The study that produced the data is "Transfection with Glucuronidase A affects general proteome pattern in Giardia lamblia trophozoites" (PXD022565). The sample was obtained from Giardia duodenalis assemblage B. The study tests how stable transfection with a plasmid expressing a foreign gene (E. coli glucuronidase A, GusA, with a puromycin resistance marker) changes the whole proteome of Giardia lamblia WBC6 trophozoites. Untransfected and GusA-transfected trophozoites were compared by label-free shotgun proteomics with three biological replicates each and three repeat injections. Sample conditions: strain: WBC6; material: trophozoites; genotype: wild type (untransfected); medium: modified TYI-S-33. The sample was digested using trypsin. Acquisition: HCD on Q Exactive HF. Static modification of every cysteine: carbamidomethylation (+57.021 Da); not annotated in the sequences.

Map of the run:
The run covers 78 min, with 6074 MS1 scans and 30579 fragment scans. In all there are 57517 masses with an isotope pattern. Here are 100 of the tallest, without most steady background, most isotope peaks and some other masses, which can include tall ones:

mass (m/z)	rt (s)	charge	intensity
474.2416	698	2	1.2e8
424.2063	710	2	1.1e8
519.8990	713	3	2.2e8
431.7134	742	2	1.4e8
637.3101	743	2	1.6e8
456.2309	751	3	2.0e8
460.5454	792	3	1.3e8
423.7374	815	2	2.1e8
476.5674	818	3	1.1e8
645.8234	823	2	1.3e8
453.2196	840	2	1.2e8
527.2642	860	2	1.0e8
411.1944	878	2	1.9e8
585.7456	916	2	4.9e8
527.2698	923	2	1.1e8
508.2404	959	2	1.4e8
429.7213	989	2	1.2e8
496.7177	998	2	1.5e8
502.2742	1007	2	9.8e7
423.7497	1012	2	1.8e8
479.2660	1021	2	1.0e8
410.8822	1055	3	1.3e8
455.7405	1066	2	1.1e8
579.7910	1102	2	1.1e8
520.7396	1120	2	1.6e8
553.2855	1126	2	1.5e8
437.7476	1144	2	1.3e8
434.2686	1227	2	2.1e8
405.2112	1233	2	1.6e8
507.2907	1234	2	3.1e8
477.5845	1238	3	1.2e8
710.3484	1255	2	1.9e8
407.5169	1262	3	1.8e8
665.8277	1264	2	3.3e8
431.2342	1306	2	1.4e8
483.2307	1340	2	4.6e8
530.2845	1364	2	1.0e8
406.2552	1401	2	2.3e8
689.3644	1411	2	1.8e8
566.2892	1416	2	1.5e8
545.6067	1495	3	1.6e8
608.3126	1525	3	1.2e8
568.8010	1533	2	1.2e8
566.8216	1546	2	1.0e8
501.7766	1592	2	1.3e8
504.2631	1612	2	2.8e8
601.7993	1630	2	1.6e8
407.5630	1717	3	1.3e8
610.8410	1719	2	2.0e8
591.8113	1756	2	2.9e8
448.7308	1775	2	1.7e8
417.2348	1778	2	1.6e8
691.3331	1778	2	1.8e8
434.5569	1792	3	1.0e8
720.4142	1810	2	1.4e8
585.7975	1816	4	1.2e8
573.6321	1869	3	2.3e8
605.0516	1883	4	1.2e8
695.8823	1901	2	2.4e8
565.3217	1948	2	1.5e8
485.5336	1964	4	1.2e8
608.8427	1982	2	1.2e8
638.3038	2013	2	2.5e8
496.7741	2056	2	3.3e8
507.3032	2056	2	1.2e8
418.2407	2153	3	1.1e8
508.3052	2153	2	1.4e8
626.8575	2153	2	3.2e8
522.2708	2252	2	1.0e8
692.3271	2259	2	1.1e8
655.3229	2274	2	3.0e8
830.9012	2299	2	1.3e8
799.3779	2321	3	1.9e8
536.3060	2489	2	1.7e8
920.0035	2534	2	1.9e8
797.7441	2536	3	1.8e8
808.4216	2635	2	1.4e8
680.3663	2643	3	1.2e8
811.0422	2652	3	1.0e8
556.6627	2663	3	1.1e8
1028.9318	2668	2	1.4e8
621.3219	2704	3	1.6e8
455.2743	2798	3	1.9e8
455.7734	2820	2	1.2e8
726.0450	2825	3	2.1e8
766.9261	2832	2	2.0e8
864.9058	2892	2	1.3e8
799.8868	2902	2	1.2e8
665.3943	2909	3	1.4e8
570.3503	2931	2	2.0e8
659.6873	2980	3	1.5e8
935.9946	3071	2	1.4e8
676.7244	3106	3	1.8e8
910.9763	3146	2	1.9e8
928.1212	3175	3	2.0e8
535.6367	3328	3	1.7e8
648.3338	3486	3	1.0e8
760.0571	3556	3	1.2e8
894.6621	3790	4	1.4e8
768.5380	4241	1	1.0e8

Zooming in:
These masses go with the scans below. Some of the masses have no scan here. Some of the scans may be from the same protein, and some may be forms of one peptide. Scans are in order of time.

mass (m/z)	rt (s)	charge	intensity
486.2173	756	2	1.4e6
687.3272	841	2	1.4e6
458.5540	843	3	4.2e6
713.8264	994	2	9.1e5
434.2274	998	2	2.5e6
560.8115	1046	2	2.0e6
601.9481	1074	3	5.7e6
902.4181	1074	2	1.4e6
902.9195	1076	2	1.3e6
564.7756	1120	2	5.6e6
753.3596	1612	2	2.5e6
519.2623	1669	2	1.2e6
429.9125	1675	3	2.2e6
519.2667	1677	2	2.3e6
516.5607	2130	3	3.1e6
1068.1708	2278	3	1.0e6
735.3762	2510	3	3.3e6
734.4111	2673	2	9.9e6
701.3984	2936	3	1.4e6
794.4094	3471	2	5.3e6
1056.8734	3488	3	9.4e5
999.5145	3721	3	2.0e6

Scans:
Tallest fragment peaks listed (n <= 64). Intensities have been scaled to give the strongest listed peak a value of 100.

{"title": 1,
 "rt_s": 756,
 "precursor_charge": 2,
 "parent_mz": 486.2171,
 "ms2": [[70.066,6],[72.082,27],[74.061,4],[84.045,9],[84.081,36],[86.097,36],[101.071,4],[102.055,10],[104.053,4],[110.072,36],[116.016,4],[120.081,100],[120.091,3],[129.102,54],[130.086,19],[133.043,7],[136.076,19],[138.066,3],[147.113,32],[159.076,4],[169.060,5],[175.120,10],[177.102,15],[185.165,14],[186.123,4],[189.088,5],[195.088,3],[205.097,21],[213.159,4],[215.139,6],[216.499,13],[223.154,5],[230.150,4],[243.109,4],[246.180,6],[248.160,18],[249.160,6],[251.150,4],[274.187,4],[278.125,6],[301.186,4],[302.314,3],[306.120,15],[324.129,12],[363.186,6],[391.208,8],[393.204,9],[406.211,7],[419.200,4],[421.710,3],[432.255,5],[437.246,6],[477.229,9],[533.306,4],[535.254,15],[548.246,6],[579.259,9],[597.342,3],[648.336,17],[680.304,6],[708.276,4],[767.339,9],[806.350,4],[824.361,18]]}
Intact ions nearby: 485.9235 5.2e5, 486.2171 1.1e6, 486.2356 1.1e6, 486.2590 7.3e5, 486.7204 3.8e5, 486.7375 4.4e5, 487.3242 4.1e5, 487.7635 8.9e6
Identified fragments: 74.061 immonium T | 84.045 immonium E-H2O | 84.081 immonium K-NH3 | 102.055 immonium E | 120.081 immonium F | 129.102 y1-H2O | 130.086 y1-NH3 | 147.113 y1 | 177.102 a2 | 205.097 b2 | 230.150 y2-H2O | 248.160 y2 | 363.186 y3 | 579.259 y5 | 680.304 y6 | 767.339 y7 | 806.350 y8-H2O | 824.361 y8
Possible sequences:
* FGSTSEDTK (99%)
Likely co-fragmented peptide: EGHIECVK (2+), giving 246.180 y2 | 324.129 b3 | 406.211 y3 | 535.254 y4 | 648.336 y5

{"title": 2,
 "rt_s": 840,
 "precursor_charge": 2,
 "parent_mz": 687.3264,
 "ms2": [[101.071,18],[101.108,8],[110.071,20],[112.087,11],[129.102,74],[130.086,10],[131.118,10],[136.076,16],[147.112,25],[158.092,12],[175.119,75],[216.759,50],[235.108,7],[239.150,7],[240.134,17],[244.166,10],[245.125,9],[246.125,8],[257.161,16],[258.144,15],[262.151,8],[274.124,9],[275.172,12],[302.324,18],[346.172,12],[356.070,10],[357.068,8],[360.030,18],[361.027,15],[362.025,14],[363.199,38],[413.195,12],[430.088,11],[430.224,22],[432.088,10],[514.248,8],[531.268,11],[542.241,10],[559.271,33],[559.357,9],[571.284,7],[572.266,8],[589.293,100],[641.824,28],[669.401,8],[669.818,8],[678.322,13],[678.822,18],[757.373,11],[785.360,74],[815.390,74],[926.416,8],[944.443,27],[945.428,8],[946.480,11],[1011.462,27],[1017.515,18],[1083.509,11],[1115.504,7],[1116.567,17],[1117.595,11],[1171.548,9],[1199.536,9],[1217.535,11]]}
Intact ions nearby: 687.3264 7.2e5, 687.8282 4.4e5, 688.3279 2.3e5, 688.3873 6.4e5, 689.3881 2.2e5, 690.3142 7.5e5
Identified fragments: 112.087 immonium R-NH3 | 158.092 y1-NH3 | 175.119 y1 | 245.125 y2-NH3 | 246.125 a2 | 262.151 y2 | 274.124 b2 | 346.172 y3-NH3 | 363.199 y3 | 413.195 b3-NH3 | 430.224 b3 | 531.268 a4 | 542.241 b4-NH3 | 559.271 b4 | 571.284 y5-H2O | 572.266 y5-NH3 | 589.293 y5 | 678.322 prec-H2O++ | 678.822 prec-NH3++ | 785.360 b6 | 815.390 y7 | 926.416 y8-H2O | 944.443 y8 | 1011.462 b8 | 1083.509 y9-NH3 | 1171.548 a10 | 1199.536 b10
Possible sequences:
* LCREPEPETSR (99%)

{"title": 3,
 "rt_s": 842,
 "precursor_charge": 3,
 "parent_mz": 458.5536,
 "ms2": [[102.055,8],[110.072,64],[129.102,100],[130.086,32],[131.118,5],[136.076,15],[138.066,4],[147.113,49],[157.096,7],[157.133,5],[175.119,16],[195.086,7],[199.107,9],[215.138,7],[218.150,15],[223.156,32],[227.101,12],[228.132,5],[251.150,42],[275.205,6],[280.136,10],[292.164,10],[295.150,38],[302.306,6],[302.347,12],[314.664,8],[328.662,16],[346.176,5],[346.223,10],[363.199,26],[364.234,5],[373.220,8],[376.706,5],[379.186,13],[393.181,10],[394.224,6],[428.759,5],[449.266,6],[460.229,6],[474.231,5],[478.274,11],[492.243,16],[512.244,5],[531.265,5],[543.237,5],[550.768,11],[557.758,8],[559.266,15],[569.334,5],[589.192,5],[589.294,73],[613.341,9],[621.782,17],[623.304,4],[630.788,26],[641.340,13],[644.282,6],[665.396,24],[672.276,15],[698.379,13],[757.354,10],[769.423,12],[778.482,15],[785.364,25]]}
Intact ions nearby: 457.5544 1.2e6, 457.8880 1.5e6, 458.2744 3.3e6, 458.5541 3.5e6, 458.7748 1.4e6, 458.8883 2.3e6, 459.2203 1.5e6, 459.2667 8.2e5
The same neutral mass as scan 2, in a different charge state and at about the same time. Recurring here: scan 2's b4, b6, y1, y3 and y5.
Identified fragments: 102.055 immonium E | 175.119 y1 | 280.136 b4++ | 295.150 y5++ | 328.662 b5++ | 346.176 y3-NH3 | 363.199 y3 | 393.181 b6++ | 474.231 y4-H2O | 492.243 y4 | 512.244 internal REPE | 543.237 internal CREP | 550.768 y9++ | 559.266 b4 | 589.294 y5 | 621.782 y10-H2O++ | 630.788 y10++ | 785.364 b6
Possible sequences:
* LCREPEPETSR (99%)
Likely co-fragmented peptide: HLLNYKK (2+), giving 147.113 y1 | 251.150 b2 | 275.205 y2 | 364.234 b3 | 478.274 b4 | 641.340 b5 | 665.396 y5 | 778.482 y6

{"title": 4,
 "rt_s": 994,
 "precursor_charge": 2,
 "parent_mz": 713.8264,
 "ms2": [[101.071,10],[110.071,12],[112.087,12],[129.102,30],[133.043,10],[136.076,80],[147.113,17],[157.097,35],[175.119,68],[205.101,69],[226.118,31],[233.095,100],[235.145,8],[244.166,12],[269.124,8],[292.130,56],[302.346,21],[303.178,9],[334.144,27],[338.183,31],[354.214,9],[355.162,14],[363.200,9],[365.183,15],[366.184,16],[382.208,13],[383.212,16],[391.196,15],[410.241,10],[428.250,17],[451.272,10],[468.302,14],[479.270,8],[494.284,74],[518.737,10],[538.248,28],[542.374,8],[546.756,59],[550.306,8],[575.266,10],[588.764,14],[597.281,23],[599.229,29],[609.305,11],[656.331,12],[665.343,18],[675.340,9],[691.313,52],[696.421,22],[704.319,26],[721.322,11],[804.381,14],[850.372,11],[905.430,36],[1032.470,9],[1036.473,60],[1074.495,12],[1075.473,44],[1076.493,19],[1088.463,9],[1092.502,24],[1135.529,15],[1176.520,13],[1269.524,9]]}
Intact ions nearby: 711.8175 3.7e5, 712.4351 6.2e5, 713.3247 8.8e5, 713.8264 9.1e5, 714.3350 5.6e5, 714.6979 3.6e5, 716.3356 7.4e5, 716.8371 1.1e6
Identified fragments: 101.071 immonium Q | 112.087 immonium R-NH3 | 136.076 immonium Y | 175.119 y1 | 205.101 a2 | 226.118 internal PQ | 233.095 b2 | 334.144 b3 | 338.183 y2 | 355.162 internal PQE | 494.284 y3 | 538.248 y8-NH3++ | 546.756 y8++ | 588.764 y9-NH3++ | 597.281 y9++ | 599.229 internal PQEED | 609.305 y4 | 704.319 prec-H2O++ | 721.322 y5-NH3 | 850.372 y6-NH3 | 1074.495 y8-H2O | 1075.473 y8-NH3 | 1088.463 b9 | 1092.502 y8 | 1176.520 y9-NH3
Possible sequences:
* TMTPQEEDRYR as its M+1 isotope (99%)

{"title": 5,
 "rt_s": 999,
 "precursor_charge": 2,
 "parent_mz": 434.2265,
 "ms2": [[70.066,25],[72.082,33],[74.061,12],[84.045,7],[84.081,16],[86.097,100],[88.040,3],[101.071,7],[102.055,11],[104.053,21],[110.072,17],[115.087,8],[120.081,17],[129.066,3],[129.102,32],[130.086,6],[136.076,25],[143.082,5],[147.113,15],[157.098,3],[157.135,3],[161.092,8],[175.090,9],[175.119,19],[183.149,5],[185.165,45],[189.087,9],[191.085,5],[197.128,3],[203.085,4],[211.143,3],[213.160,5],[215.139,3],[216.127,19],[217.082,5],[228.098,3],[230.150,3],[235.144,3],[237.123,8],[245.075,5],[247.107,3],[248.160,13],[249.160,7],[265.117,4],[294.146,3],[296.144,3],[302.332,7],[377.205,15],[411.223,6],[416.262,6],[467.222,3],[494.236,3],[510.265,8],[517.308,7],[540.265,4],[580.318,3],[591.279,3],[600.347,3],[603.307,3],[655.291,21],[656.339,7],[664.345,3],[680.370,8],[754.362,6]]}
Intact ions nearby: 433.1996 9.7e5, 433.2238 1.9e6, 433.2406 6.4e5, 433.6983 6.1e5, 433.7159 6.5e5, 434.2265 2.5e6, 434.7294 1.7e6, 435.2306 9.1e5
Identified fragments: 72.082 immonium V | 74.061 immonium T | 84.045 immonium E-H2O | 84.081 immonium K-NH3 | 86.097 immonium L/I | 88.040 immonium D | 102.055 immonium E | 129.102 y1-H2O | 130.086 y1-NH3 | 136.076 immonium Y | 147.113 y1 | 185.165 a2 | 213.160 b2 | 217.082 internal DE-CO | 230.150 y2-H2O | 237.123 internal YT-CO | 245.075 internal DE | 247.107 internal YT-H2O | 248.160 y2 | 265.117 internal YT | 411.223 y3 | 540.265 y4 | 655.291 y5 | 754.362 y6
Possible sequences:
* LVDEYTK (99%)

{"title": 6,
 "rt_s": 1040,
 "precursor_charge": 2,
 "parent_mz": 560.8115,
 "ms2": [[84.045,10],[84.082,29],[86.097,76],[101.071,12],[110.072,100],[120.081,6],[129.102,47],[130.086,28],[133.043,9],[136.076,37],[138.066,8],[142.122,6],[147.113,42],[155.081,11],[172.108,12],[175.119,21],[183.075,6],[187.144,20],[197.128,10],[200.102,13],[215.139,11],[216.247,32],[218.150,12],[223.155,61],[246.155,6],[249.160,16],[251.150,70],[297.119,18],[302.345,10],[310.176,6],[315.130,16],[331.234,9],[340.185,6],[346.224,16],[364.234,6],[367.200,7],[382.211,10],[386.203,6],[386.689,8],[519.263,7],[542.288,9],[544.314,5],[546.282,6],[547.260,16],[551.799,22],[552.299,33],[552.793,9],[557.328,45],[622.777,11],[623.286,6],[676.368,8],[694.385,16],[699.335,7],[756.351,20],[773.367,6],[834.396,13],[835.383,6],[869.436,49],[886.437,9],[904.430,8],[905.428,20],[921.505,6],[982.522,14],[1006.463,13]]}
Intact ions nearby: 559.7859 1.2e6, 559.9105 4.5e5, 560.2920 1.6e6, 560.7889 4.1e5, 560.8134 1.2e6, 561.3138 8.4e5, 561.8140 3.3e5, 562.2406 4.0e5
Identified fragments: 84.045 immonium E-H2O | 84.082 immonium K-NH3 | 86.097 immonium L/I | 101.071 a1 | 110.072 immonium H | 129.102 y1-H2O | 130.086 y1-NH3 | 147.113 y1 | 172.108 a2 | 183.075 b2-NH3 | 200.102 b2 | 218.150 y2 | 297.119 b3-NH3 | 331.234 y3 | 340.185 internal PEL | 386.689 b7-H2O++ | 546.282 b5-H2O | 547.260 b5-NH3 | 551.799 prec-H2O++ | 552.299 prec-NH3++ | 557.328 y5 | 676.368 y6-H2O | 694.385 y6 | 773.367 b7-NH3 | 886.437 b8-NH3 | 921.505 y8
Possible sequences:
* QANIHPELAK (99%)
Likely co-fragmented peptide: HLLGSASSGYK (2+), giving 251.150 b2 | 310.176 y2 | 364.234 b3 | 367.200 y3 | 756.351 y8 | 869.436 y9 | 982.522 y10

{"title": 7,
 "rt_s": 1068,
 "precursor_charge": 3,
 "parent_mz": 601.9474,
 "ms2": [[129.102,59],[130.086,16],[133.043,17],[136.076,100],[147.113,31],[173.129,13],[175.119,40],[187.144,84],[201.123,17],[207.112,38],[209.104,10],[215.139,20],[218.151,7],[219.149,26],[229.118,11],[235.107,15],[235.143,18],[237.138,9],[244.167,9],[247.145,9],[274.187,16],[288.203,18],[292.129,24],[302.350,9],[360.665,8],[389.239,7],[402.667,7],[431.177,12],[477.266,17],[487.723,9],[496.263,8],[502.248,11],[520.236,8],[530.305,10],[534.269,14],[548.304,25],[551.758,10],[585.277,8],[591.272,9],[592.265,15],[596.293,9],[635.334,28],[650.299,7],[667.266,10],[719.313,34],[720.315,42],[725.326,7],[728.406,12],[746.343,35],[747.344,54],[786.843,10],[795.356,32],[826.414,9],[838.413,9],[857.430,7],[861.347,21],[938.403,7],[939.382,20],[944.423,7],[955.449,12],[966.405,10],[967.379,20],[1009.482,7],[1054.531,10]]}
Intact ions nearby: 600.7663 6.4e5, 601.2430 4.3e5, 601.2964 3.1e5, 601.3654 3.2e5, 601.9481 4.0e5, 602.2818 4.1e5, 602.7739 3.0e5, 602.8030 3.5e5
Identified fragments: 129.102 y1-H2O | 130.086 y1-NH3 | 133.043 immonium C(cam) | 147.113 y1 | 187.144 a2 | 215.139 b2 | 477.266 y5 | 548.304 y6 | 635.334 y7 | 650.299 b6-H2O | 725.326 b7 | 786.843 y16-NH3++ | 795.356 y8 | 838.413 b8 | 1009.482 b10
Possible sequences:
* TLSNHDGLGNCSAGSSVK (90%)

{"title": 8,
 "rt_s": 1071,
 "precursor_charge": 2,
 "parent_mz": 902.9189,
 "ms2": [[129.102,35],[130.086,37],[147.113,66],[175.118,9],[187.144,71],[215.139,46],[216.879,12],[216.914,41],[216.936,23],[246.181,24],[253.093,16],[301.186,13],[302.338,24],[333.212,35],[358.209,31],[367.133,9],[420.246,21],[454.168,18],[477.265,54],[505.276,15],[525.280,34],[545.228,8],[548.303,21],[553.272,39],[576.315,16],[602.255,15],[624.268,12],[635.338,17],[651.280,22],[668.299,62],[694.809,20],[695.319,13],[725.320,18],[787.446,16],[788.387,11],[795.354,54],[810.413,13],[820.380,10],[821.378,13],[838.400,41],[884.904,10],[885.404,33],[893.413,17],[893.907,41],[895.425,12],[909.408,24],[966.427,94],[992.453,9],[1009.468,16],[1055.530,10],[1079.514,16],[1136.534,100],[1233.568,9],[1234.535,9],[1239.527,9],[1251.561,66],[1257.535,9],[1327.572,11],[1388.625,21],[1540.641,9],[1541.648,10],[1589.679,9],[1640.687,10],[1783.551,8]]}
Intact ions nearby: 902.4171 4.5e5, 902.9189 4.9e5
Identified fragments: 129.102 y1-H2O | 130.086 y1-NH3 | 147.113 y1 | 187.144 a2 | 215.139 b2 | 246.181 y2 | 253.093 internal HD | 333.212 y3 | 367.133 internal NHD | 420.246 y4 | 454.168 internal SNHD | 477.265 y5 | 525.280 a5 | 548.303 y6 | 553.272 b5 | 635.338 y7 | 668.299 b6 | 694.809 y14++ | 725.320 b7 | 810.413 a8 | 821.378 b8-NH3 | 838.400 b8 | 893.413 prec-H2O++ | 893.907 prec-NH3++ | 895.425 b9 | 909.408 y9 | 966.427 y10 | 1009.468 b10 | 1079.514 y11 | 1136.534 y12 | 1234.535 y13-NH3 | 1251.561 y13 | 1327.572 b13 | 1388.625 y14 | 1540.641 b16-H2O | 1541.648 b16-H2O iso1 | 1640.687 b17-NH3
Possible sequences:
* TLSNHDGLGNCSAGSSVK as its M+1 isotope (99%)

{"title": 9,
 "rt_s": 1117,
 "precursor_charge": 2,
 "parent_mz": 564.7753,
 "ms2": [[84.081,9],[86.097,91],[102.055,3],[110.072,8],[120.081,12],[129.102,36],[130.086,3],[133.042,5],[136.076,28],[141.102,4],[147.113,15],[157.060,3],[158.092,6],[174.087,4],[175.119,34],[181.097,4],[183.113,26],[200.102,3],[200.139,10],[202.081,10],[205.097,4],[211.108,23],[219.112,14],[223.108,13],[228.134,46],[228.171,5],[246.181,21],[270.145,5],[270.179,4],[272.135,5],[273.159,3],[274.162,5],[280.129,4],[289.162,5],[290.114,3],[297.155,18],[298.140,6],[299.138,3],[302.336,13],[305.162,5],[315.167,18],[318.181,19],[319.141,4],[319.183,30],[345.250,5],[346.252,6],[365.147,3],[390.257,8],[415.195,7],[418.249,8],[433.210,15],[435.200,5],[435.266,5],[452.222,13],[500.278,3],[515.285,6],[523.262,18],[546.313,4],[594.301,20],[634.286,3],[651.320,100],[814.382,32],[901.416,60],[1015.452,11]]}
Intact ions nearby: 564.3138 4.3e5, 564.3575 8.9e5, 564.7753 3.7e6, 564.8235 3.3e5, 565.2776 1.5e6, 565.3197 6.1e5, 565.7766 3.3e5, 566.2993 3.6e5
Identified fragments: 86.097 immonium L/I | 136.076 immonium Y | 158.092 y1-NH3 | 174.087 internal NS-CO | 175.119 y1 | 200.102 internal GAA | 200.139 a2 | 202.081 internal NS | 211.108 b2-NH3 | 228.134 b2 | 272.135 y2-NH3 | 289.162 y2 | 297.155 b3-H2O | 298.140 b3-NH3 | 315.167 b3 | 365.147 internal NSY | 435.200 y3-NH3 | 452.222 y3 | 523.262 y4 | 594.301 y5 | 651.320 y6 | 814.382 y7 | 901.416 y8 | 1015.452 y9
Possible sequences:
* LNSYGAAYNR (99%)

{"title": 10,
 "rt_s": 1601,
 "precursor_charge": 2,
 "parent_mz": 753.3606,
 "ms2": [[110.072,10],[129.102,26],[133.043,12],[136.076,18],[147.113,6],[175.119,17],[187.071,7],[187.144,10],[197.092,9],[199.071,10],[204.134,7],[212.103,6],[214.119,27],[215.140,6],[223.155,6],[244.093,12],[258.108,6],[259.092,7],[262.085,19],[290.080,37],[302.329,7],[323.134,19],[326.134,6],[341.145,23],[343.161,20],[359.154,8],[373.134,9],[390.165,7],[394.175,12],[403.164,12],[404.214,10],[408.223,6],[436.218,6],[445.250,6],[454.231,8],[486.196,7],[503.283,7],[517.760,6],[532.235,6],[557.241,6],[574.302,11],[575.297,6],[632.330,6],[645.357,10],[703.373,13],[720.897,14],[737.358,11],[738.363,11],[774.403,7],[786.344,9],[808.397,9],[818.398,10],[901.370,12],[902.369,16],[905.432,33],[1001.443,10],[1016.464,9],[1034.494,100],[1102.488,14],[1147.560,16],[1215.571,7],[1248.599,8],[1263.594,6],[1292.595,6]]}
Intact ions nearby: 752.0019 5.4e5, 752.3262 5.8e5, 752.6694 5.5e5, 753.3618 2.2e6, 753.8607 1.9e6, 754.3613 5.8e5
Identified fragments: 175.119 y1 | 187.071 b2 | 258.108 b3 | 341.145 b4-H2O | 359.154 b4 | 454.231 b5-H2O | 632.330 y5 | 703.373 y6 | 818.398 y7 | 905.432 y8 | 1016.464 y9-H2O | 1147.560 y10 | 1248.599 y11
Possible sequences:
* EGATIESDATENLR (98%)
Likely co-fragmented peptide: VNEEPYEAAVAEGK (2+), giving 147.113 y1 | 204.134 y2 | 214.119 b2 | 343.161 b3 | 404.214 y4 | 503.283 y5 | 645.357 y7 | 774.403 y8 | 1292.595 y12

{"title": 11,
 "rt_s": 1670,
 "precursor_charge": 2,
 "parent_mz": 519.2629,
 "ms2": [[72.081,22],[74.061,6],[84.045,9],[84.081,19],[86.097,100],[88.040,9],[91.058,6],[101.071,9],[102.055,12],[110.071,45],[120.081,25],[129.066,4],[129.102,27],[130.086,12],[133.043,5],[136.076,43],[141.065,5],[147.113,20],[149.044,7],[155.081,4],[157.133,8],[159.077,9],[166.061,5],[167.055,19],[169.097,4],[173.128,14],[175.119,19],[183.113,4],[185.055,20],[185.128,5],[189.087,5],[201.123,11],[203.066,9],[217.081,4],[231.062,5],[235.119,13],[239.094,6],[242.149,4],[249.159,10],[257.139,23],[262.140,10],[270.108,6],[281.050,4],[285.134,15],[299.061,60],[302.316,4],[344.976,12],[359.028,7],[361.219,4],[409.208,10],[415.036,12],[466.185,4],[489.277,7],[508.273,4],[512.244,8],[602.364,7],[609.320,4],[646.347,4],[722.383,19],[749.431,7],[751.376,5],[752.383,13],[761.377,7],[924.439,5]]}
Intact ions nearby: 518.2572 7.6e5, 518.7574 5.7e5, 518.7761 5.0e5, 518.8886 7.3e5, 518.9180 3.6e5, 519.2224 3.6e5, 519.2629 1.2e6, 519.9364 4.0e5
Identified fragments: 86.097 immonium L/I | 88.040 immonium D | 136.076 immonium Y | 173.128 a2 | 175.119 y1 | 183.113 b2-H2O | 201.123 b2 | 508.273 b5-H2O | 512.244 y4 | 722.383 y6 | 924.439 y8
Possible sequences:
* ISDPLSYSR (90%)

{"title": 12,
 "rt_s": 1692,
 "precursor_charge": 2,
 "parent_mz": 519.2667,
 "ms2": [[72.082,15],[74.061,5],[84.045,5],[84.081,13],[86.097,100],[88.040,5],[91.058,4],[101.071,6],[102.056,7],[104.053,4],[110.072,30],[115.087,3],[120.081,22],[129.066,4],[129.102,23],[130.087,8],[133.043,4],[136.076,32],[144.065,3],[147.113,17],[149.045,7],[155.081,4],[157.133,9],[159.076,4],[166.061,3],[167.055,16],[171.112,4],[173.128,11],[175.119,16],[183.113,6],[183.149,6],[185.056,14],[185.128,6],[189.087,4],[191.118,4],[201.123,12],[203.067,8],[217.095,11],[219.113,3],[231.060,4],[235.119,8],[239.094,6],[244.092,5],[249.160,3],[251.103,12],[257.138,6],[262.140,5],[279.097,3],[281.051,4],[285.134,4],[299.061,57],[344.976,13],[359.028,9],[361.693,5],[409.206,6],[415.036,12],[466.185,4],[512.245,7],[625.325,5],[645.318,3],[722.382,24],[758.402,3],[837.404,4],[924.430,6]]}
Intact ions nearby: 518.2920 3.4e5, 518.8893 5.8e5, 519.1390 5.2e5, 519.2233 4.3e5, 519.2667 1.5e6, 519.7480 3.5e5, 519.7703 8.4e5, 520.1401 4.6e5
The same precursor as scan 11 and at about the same time. Shared peaks include scan 11's b2, y1, y4, y6 and y8.
Identified fragments: 86.097 immonium L/I | 88.040 immonium D | 136.076 immonium Y | 173.128 a2 | 175.119 y1 | 183.113 b2-H2O | 201.123 b2 | 361.693 y6++ | 512.245 y4 | 625.325 y5 | 722.382 y6 | 837.404 y7 | 924.430 y8
Possible sequences:
* ISDPLSYSR (99%)

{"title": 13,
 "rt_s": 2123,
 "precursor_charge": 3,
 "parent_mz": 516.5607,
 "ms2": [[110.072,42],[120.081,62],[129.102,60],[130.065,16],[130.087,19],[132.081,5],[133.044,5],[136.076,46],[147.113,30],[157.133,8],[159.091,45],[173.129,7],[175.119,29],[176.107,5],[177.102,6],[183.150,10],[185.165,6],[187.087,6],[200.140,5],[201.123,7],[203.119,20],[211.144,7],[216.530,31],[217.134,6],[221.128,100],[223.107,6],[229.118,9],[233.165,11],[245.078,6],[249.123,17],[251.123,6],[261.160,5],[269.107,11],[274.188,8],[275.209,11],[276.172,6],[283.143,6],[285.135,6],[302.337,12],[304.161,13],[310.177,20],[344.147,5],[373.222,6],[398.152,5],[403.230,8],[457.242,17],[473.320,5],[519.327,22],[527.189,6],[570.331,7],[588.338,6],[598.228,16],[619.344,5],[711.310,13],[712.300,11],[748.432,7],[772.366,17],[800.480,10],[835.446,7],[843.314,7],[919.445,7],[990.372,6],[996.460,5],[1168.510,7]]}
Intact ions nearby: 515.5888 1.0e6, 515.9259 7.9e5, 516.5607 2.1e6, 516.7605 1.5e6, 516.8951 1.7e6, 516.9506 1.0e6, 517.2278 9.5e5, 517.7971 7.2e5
Identified fragments: 110.072 immonium H | 120.081 immonium F | 129.102 y1-H2O | 130.087 y1-NH3 | 133.044 immonium C(cam) | 136.076 immonium Y | 147.113 y1 | 221.128 a2 | 249.123 b2 | 310.177 y2 | 457.242 y3 | 570.331 y4 | 996.460 y7 | 1168.510 y9
Possible sequences:
* TFMGDCEHIFYK (99%)

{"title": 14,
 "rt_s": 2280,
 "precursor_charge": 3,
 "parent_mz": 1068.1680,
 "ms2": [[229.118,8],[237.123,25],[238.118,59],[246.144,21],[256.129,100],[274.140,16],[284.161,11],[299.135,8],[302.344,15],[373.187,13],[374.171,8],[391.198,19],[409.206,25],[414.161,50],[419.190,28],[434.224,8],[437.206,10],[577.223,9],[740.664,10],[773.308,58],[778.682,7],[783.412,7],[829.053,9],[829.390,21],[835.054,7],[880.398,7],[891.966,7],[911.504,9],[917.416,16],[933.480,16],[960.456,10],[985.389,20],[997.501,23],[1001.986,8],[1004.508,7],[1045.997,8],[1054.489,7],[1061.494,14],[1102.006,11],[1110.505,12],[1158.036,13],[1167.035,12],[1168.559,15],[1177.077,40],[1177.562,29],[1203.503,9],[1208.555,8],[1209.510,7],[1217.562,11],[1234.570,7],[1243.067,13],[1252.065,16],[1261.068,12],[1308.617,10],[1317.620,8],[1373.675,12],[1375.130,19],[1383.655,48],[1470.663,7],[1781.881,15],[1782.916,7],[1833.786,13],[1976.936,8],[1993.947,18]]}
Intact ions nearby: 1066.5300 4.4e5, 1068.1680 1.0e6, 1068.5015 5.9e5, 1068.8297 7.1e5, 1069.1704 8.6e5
Identified fragments: 229.118 y2-NH3 | 246.144 y2 | 256.129 b3-H2O | 274.140 b3 | 299.135 internal PNS | 409.206 a4 | 414.161 internal PNSD | 419.190 b4-H2O | 434.224 y4 | 437.206 b4 | 933.480 y9 | 997.501 y19++ | 1004.508 y10 | 1045.997 y20-H2O++ | 1168.559 y22-NH3++ | 1177.077 y22++ | 1209.510 b11 | 1234.570 y23++ | 1375.130 y26-NH3++ | 1383.655 y26++ | 1470.663 b28-NH3++ | 1781.881 y17 | 1976.936 y19-NH3
Possible sequences:
* ATTYPNSDPFDPDARPTSHQAPSTTITSLN (90%)

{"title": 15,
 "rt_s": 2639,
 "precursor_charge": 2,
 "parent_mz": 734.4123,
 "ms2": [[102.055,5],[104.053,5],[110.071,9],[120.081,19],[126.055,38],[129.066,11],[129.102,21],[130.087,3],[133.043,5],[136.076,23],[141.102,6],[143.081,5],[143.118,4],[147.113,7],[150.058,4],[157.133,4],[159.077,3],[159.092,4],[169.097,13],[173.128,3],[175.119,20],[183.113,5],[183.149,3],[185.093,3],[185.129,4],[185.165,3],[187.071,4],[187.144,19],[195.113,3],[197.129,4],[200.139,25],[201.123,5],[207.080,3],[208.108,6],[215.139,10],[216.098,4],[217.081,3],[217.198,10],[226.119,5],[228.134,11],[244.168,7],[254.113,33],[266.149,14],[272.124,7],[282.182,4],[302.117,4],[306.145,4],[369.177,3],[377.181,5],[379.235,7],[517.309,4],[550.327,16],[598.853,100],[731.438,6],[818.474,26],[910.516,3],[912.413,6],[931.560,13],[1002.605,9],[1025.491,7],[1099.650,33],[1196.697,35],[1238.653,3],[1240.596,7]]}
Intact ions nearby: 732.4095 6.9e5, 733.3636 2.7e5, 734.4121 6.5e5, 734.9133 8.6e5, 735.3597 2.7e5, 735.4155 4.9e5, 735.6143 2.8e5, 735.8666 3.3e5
Identified fragments: 141.102 internal PA-CO | 157.133 internal AL-CO | 169.097 internal PA | 173.128 internal LS-CO | 175.119 y1 | 183.113 internal LS-H2O | 185.129 internal AL | 187.144 internal TL-CO | 195.113 internal PP | 197.129 internal TL-H2O | 201.123 internal LS | 215.139 internal TL | 226.119 internal QP | 254.113 b2-H2O | 266.149 internal PPA | 272.124 b2 | 282.182 internal PAL | 369.177 b3 | 379.235 internal PPAL | 517.309 y4 | 550.327 y10++ | 598.853 y11++ | 731.438 y6 | 818.474 y7 | 931.560 y8 | 1099.650 y10 | 1196.697 y11
Possible sequences:
* [Acetyl]-TQPPALSTLQTIR (99%)

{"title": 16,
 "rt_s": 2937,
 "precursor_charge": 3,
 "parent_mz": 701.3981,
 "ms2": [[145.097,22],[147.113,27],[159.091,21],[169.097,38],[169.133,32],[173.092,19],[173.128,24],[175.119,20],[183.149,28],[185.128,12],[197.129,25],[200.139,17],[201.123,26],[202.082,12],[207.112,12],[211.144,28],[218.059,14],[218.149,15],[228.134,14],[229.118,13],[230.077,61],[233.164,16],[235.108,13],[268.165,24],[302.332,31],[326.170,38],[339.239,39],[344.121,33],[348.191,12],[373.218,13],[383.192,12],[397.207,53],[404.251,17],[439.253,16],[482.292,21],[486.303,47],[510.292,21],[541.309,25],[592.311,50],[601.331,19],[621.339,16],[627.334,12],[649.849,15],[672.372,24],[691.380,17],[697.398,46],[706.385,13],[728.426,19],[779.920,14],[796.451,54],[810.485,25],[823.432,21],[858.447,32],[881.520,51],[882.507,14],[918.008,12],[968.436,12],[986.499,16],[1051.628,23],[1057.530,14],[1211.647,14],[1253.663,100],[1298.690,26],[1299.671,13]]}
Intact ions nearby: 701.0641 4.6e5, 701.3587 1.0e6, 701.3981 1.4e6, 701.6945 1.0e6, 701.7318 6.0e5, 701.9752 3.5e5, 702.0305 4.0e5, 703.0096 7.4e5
Identified fragments: none
Possible sequences: unassigned
Part of the spectrum fits: NDNLSFLSCGIALGVHGTVK (3+), giving 147.113 y1 | 230.077 b2 | 344.121 b3 | 404.251 y4 | 541.309 y5 | 697.398 y7 | 810.485 y8 | 881.520 y9 | 1051.628 y11 | 1298.690 y13

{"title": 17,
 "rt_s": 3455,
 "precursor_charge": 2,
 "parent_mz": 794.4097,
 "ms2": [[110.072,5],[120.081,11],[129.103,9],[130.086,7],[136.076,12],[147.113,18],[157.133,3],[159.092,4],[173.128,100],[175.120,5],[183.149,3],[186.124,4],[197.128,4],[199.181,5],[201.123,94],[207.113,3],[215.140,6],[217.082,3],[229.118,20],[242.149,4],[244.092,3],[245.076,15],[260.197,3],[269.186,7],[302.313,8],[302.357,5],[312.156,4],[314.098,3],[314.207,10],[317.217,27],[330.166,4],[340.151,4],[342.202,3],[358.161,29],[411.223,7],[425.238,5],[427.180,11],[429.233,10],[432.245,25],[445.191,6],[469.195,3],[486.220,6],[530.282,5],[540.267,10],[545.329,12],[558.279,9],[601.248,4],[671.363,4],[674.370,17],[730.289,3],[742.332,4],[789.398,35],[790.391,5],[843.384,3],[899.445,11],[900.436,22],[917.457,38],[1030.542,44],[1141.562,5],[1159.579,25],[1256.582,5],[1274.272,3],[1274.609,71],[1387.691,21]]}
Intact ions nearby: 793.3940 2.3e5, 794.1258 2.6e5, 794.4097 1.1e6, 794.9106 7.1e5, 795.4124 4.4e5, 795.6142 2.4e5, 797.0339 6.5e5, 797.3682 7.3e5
Identified fragments: 129.103 y1-H2O | 130.086 y1-NH3 | 147.113 y1 | 173.128 a2 | 201.123 b2 | 217.082 internal DE-CO | 229.118 internal ID | 242.149 internal LQ | 244.092 internal QD | 245.076 internal DE | 260.197 y2 | 314.207 b3 | 317.217 y3 | 340.151 internal IDE-H2O | 342.202 internal LID | 358.161 internal IDE | 411.223 b4-H2O | 429.233 b4 | 432.245 y4 | 486.220 internal DELQ | 530.282 a5 | 540.267 b5-H2O | 545.329 y5 | 558.279 b5 | 671.363 b6 | 674.370 y6 | 789.398 y7 | 899.445 y8-H2O | 900.436 y8-NH3 | 917.457 y8 | 1030.542 y9 | 1159.579 y10 | 1274.609 y11 | 1387.691 y12
Possible sequences:
* SLIDELQDEIDGLK (99%)

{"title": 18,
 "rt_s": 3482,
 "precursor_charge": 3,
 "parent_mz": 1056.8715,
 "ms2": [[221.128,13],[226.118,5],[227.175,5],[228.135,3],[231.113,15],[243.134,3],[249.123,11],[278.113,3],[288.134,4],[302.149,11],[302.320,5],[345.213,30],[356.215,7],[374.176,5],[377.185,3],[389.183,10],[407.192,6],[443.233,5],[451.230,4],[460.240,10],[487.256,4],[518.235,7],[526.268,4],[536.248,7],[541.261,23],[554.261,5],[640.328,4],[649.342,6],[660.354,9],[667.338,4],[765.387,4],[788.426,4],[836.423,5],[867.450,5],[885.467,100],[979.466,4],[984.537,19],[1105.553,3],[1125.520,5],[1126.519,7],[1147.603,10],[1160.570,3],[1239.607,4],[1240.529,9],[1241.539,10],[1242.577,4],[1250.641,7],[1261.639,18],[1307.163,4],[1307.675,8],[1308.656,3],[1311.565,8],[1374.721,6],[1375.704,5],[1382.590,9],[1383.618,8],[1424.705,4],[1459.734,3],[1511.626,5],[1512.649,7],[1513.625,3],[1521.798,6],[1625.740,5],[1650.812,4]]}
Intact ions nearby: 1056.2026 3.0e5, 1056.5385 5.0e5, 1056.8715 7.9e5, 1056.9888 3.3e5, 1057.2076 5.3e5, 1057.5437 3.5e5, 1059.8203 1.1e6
Identified fragments: 221.128 a2 | 226.118 internal PQ | 228.135 internal IN | 231.113 b2-H2O | 249.123 b2 | 278.113 internal NY | 302.149 b3-H2O | 345.213 y3 | 377.185 internal NYV | 389.183 b4-H2O | 407.192 b4 | 443.233 y8++ | 460.240 y4 | 526.268 a5 | 536.248 b5-H2O | 541.261 internal PQSID | 554.261 b5 | 649.342 b6-H2O | 660.354 y6 | 667.338 b6 | 788.426 y7 | 867.450 y8-H2O | 885.467 y8 | 984.537 y9 | 1147.603 y10 | 1160.570 y20-NH3++ | 1250.641 y21++ | 1261.639 y11 | 1307.163 y22++ | 1307.675 y22++ iso1 | 1374.721 y12 | 1459.734 y25++ | 1521.798 y13 | 1650.812 y14
Possible sequences:
* FTASFIYQSLTEKEFINYVPQSIDPTK as its M+2 isotope (98%)

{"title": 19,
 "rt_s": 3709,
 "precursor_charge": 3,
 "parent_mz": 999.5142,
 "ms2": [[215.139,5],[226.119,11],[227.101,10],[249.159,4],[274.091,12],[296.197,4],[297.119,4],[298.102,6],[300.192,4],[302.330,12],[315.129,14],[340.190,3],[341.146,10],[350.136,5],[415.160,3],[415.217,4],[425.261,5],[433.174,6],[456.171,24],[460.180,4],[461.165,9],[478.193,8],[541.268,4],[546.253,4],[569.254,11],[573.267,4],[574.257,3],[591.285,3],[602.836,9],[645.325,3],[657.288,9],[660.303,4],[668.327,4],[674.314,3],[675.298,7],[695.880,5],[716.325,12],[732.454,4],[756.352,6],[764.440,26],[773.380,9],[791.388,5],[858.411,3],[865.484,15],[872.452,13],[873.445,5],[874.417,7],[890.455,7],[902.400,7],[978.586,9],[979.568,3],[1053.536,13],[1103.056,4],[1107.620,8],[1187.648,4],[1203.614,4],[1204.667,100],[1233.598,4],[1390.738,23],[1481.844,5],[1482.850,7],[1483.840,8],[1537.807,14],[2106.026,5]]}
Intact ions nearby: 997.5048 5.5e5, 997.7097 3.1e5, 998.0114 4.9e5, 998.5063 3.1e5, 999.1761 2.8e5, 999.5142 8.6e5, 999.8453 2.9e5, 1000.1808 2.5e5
Identified fragments: 215.139 internal IT | 226.119 internal PQ | 227.101 internal PE | 296.197 internal VVP | 297.119 b3-H2O | 298.102 b3-NH3 | 300.192 internal TVV | 315.129 b3 | 341.146 internal PQD | 350.136 internal GEY | 425.261 y3 | 456.171 internal PQDD | 460.180 b4-H2O | 461.165 b4-NH3 | 478.193 b4 | 569.254 internal PQDDI | 573.267 b5-H2O | 574.257 b5-NH3 | 591.285 b5 | 602.836 y10++ | 674.314 b6-H2O | 675.298 b6-NH3 | 695.880 y11++ | 716.325 internal PQDDIF | 764.440 y6 | 773.380 b7-H2O | 791.388 b7 | 865.484 y7 | 872.452 b8-H2O | 873.445 b8-NH3 | 890.455 b8 | 978.586 y8 | 1053.536 y17++ | 1103.056 y18++ | 1107.620 y9 | 1187.648 y10-NH3 | 1204.667 y10 | 1390.738 y11 | 1537.807 y12 | 2106.026 y17
Possible sequences:
* QGEYITVVPQDDIFWPELTPLEHLR as its M+1 isotope (99%)

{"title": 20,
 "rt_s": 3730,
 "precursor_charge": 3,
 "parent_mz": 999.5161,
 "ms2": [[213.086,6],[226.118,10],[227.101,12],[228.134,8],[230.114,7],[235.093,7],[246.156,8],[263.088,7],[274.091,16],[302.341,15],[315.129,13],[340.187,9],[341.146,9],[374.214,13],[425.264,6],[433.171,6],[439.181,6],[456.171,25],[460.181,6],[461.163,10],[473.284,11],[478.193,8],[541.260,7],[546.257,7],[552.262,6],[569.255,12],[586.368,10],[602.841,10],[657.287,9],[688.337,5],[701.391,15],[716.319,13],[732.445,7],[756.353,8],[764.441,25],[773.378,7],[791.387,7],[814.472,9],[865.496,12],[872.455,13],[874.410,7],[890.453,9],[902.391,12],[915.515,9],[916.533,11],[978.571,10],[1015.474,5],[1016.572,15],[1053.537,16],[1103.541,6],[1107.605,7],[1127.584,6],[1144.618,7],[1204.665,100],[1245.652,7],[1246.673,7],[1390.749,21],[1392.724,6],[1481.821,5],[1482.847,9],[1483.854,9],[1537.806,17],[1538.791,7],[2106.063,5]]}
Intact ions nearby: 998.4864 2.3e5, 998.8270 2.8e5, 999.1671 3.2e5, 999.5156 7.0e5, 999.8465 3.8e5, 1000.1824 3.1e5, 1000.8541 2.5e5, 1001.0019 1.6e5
Identified fragments: 226.118 internal PQ | 227.101 internal PE | 315.129 b3 | 340.187 internal PEL | 341.146 internal PQD | 374.214 y6-NH3++ | 425.264 y3 | 456.171 internal PQDD | 460.181 b4-H2O | 461.163 b4-NH3 | 478.193 b4 | 569.255 internal PQDDI | 602.841 y10++ | 716.319 internal PQDDIF | 764.441 y6 | 773.378 b7-H2O | 791.387 b7 | 865.496 y7 | 872.455 b8-H2O | 890.453 b8 | 978.571 y8 | 1053.537 y17++ | 1107.605 y9 | 1204.665 y10 | 1390.749 y11 | 1537.806 y12 | 2106.063 y17
Possible sequences:
* QGEYITVVPQDDIFWPELTPLEHLR as its M+1 isotope (99%)

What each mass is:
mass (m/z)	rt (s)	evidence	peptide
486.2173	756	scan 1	FGSTSEDTK
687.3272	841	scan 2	LCREPEPETSR
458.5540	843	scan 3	LCREPEPETSR
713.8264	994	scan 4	TMTPQEEDRYR as its M+1 isotope
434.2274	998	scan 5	LVDEYTK
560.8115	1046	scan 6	QANIHPELAK
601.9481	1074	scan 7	TLSNHDGLGNCSAGSSVK
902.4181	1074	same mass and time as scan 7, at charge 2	TLSNHDGLGNCSAGSSVK
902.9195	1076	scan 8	TLSNHDGLGNCSAGSSVK as its M+1 isotope
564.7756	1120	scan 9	LNSYGAAYNR
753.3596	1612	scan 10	EGATIESDATENLR
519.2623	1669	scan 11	ISDPLSYSR
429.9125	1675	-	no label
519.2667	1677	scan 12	ISDPLSYSR
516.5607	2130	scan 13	TFMGDCEHIFYK
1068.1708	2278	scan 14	ATTYPNSDPFDPDARPTSHQAPSTTITSLN
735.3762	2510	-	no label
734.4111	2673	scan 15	[Acetyl]-TQPPALSTLQTIR
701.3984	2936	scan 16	no label
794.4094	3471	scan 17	SLIDELQDEIDGLK
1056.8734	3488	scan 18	FTASFIYQSLTEKEFINYVPQSIDPTK as its M+2 isotope
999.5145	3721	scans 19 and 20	QGEYITVVPQDDIFWPELTPLEHLR as its M+1 isotope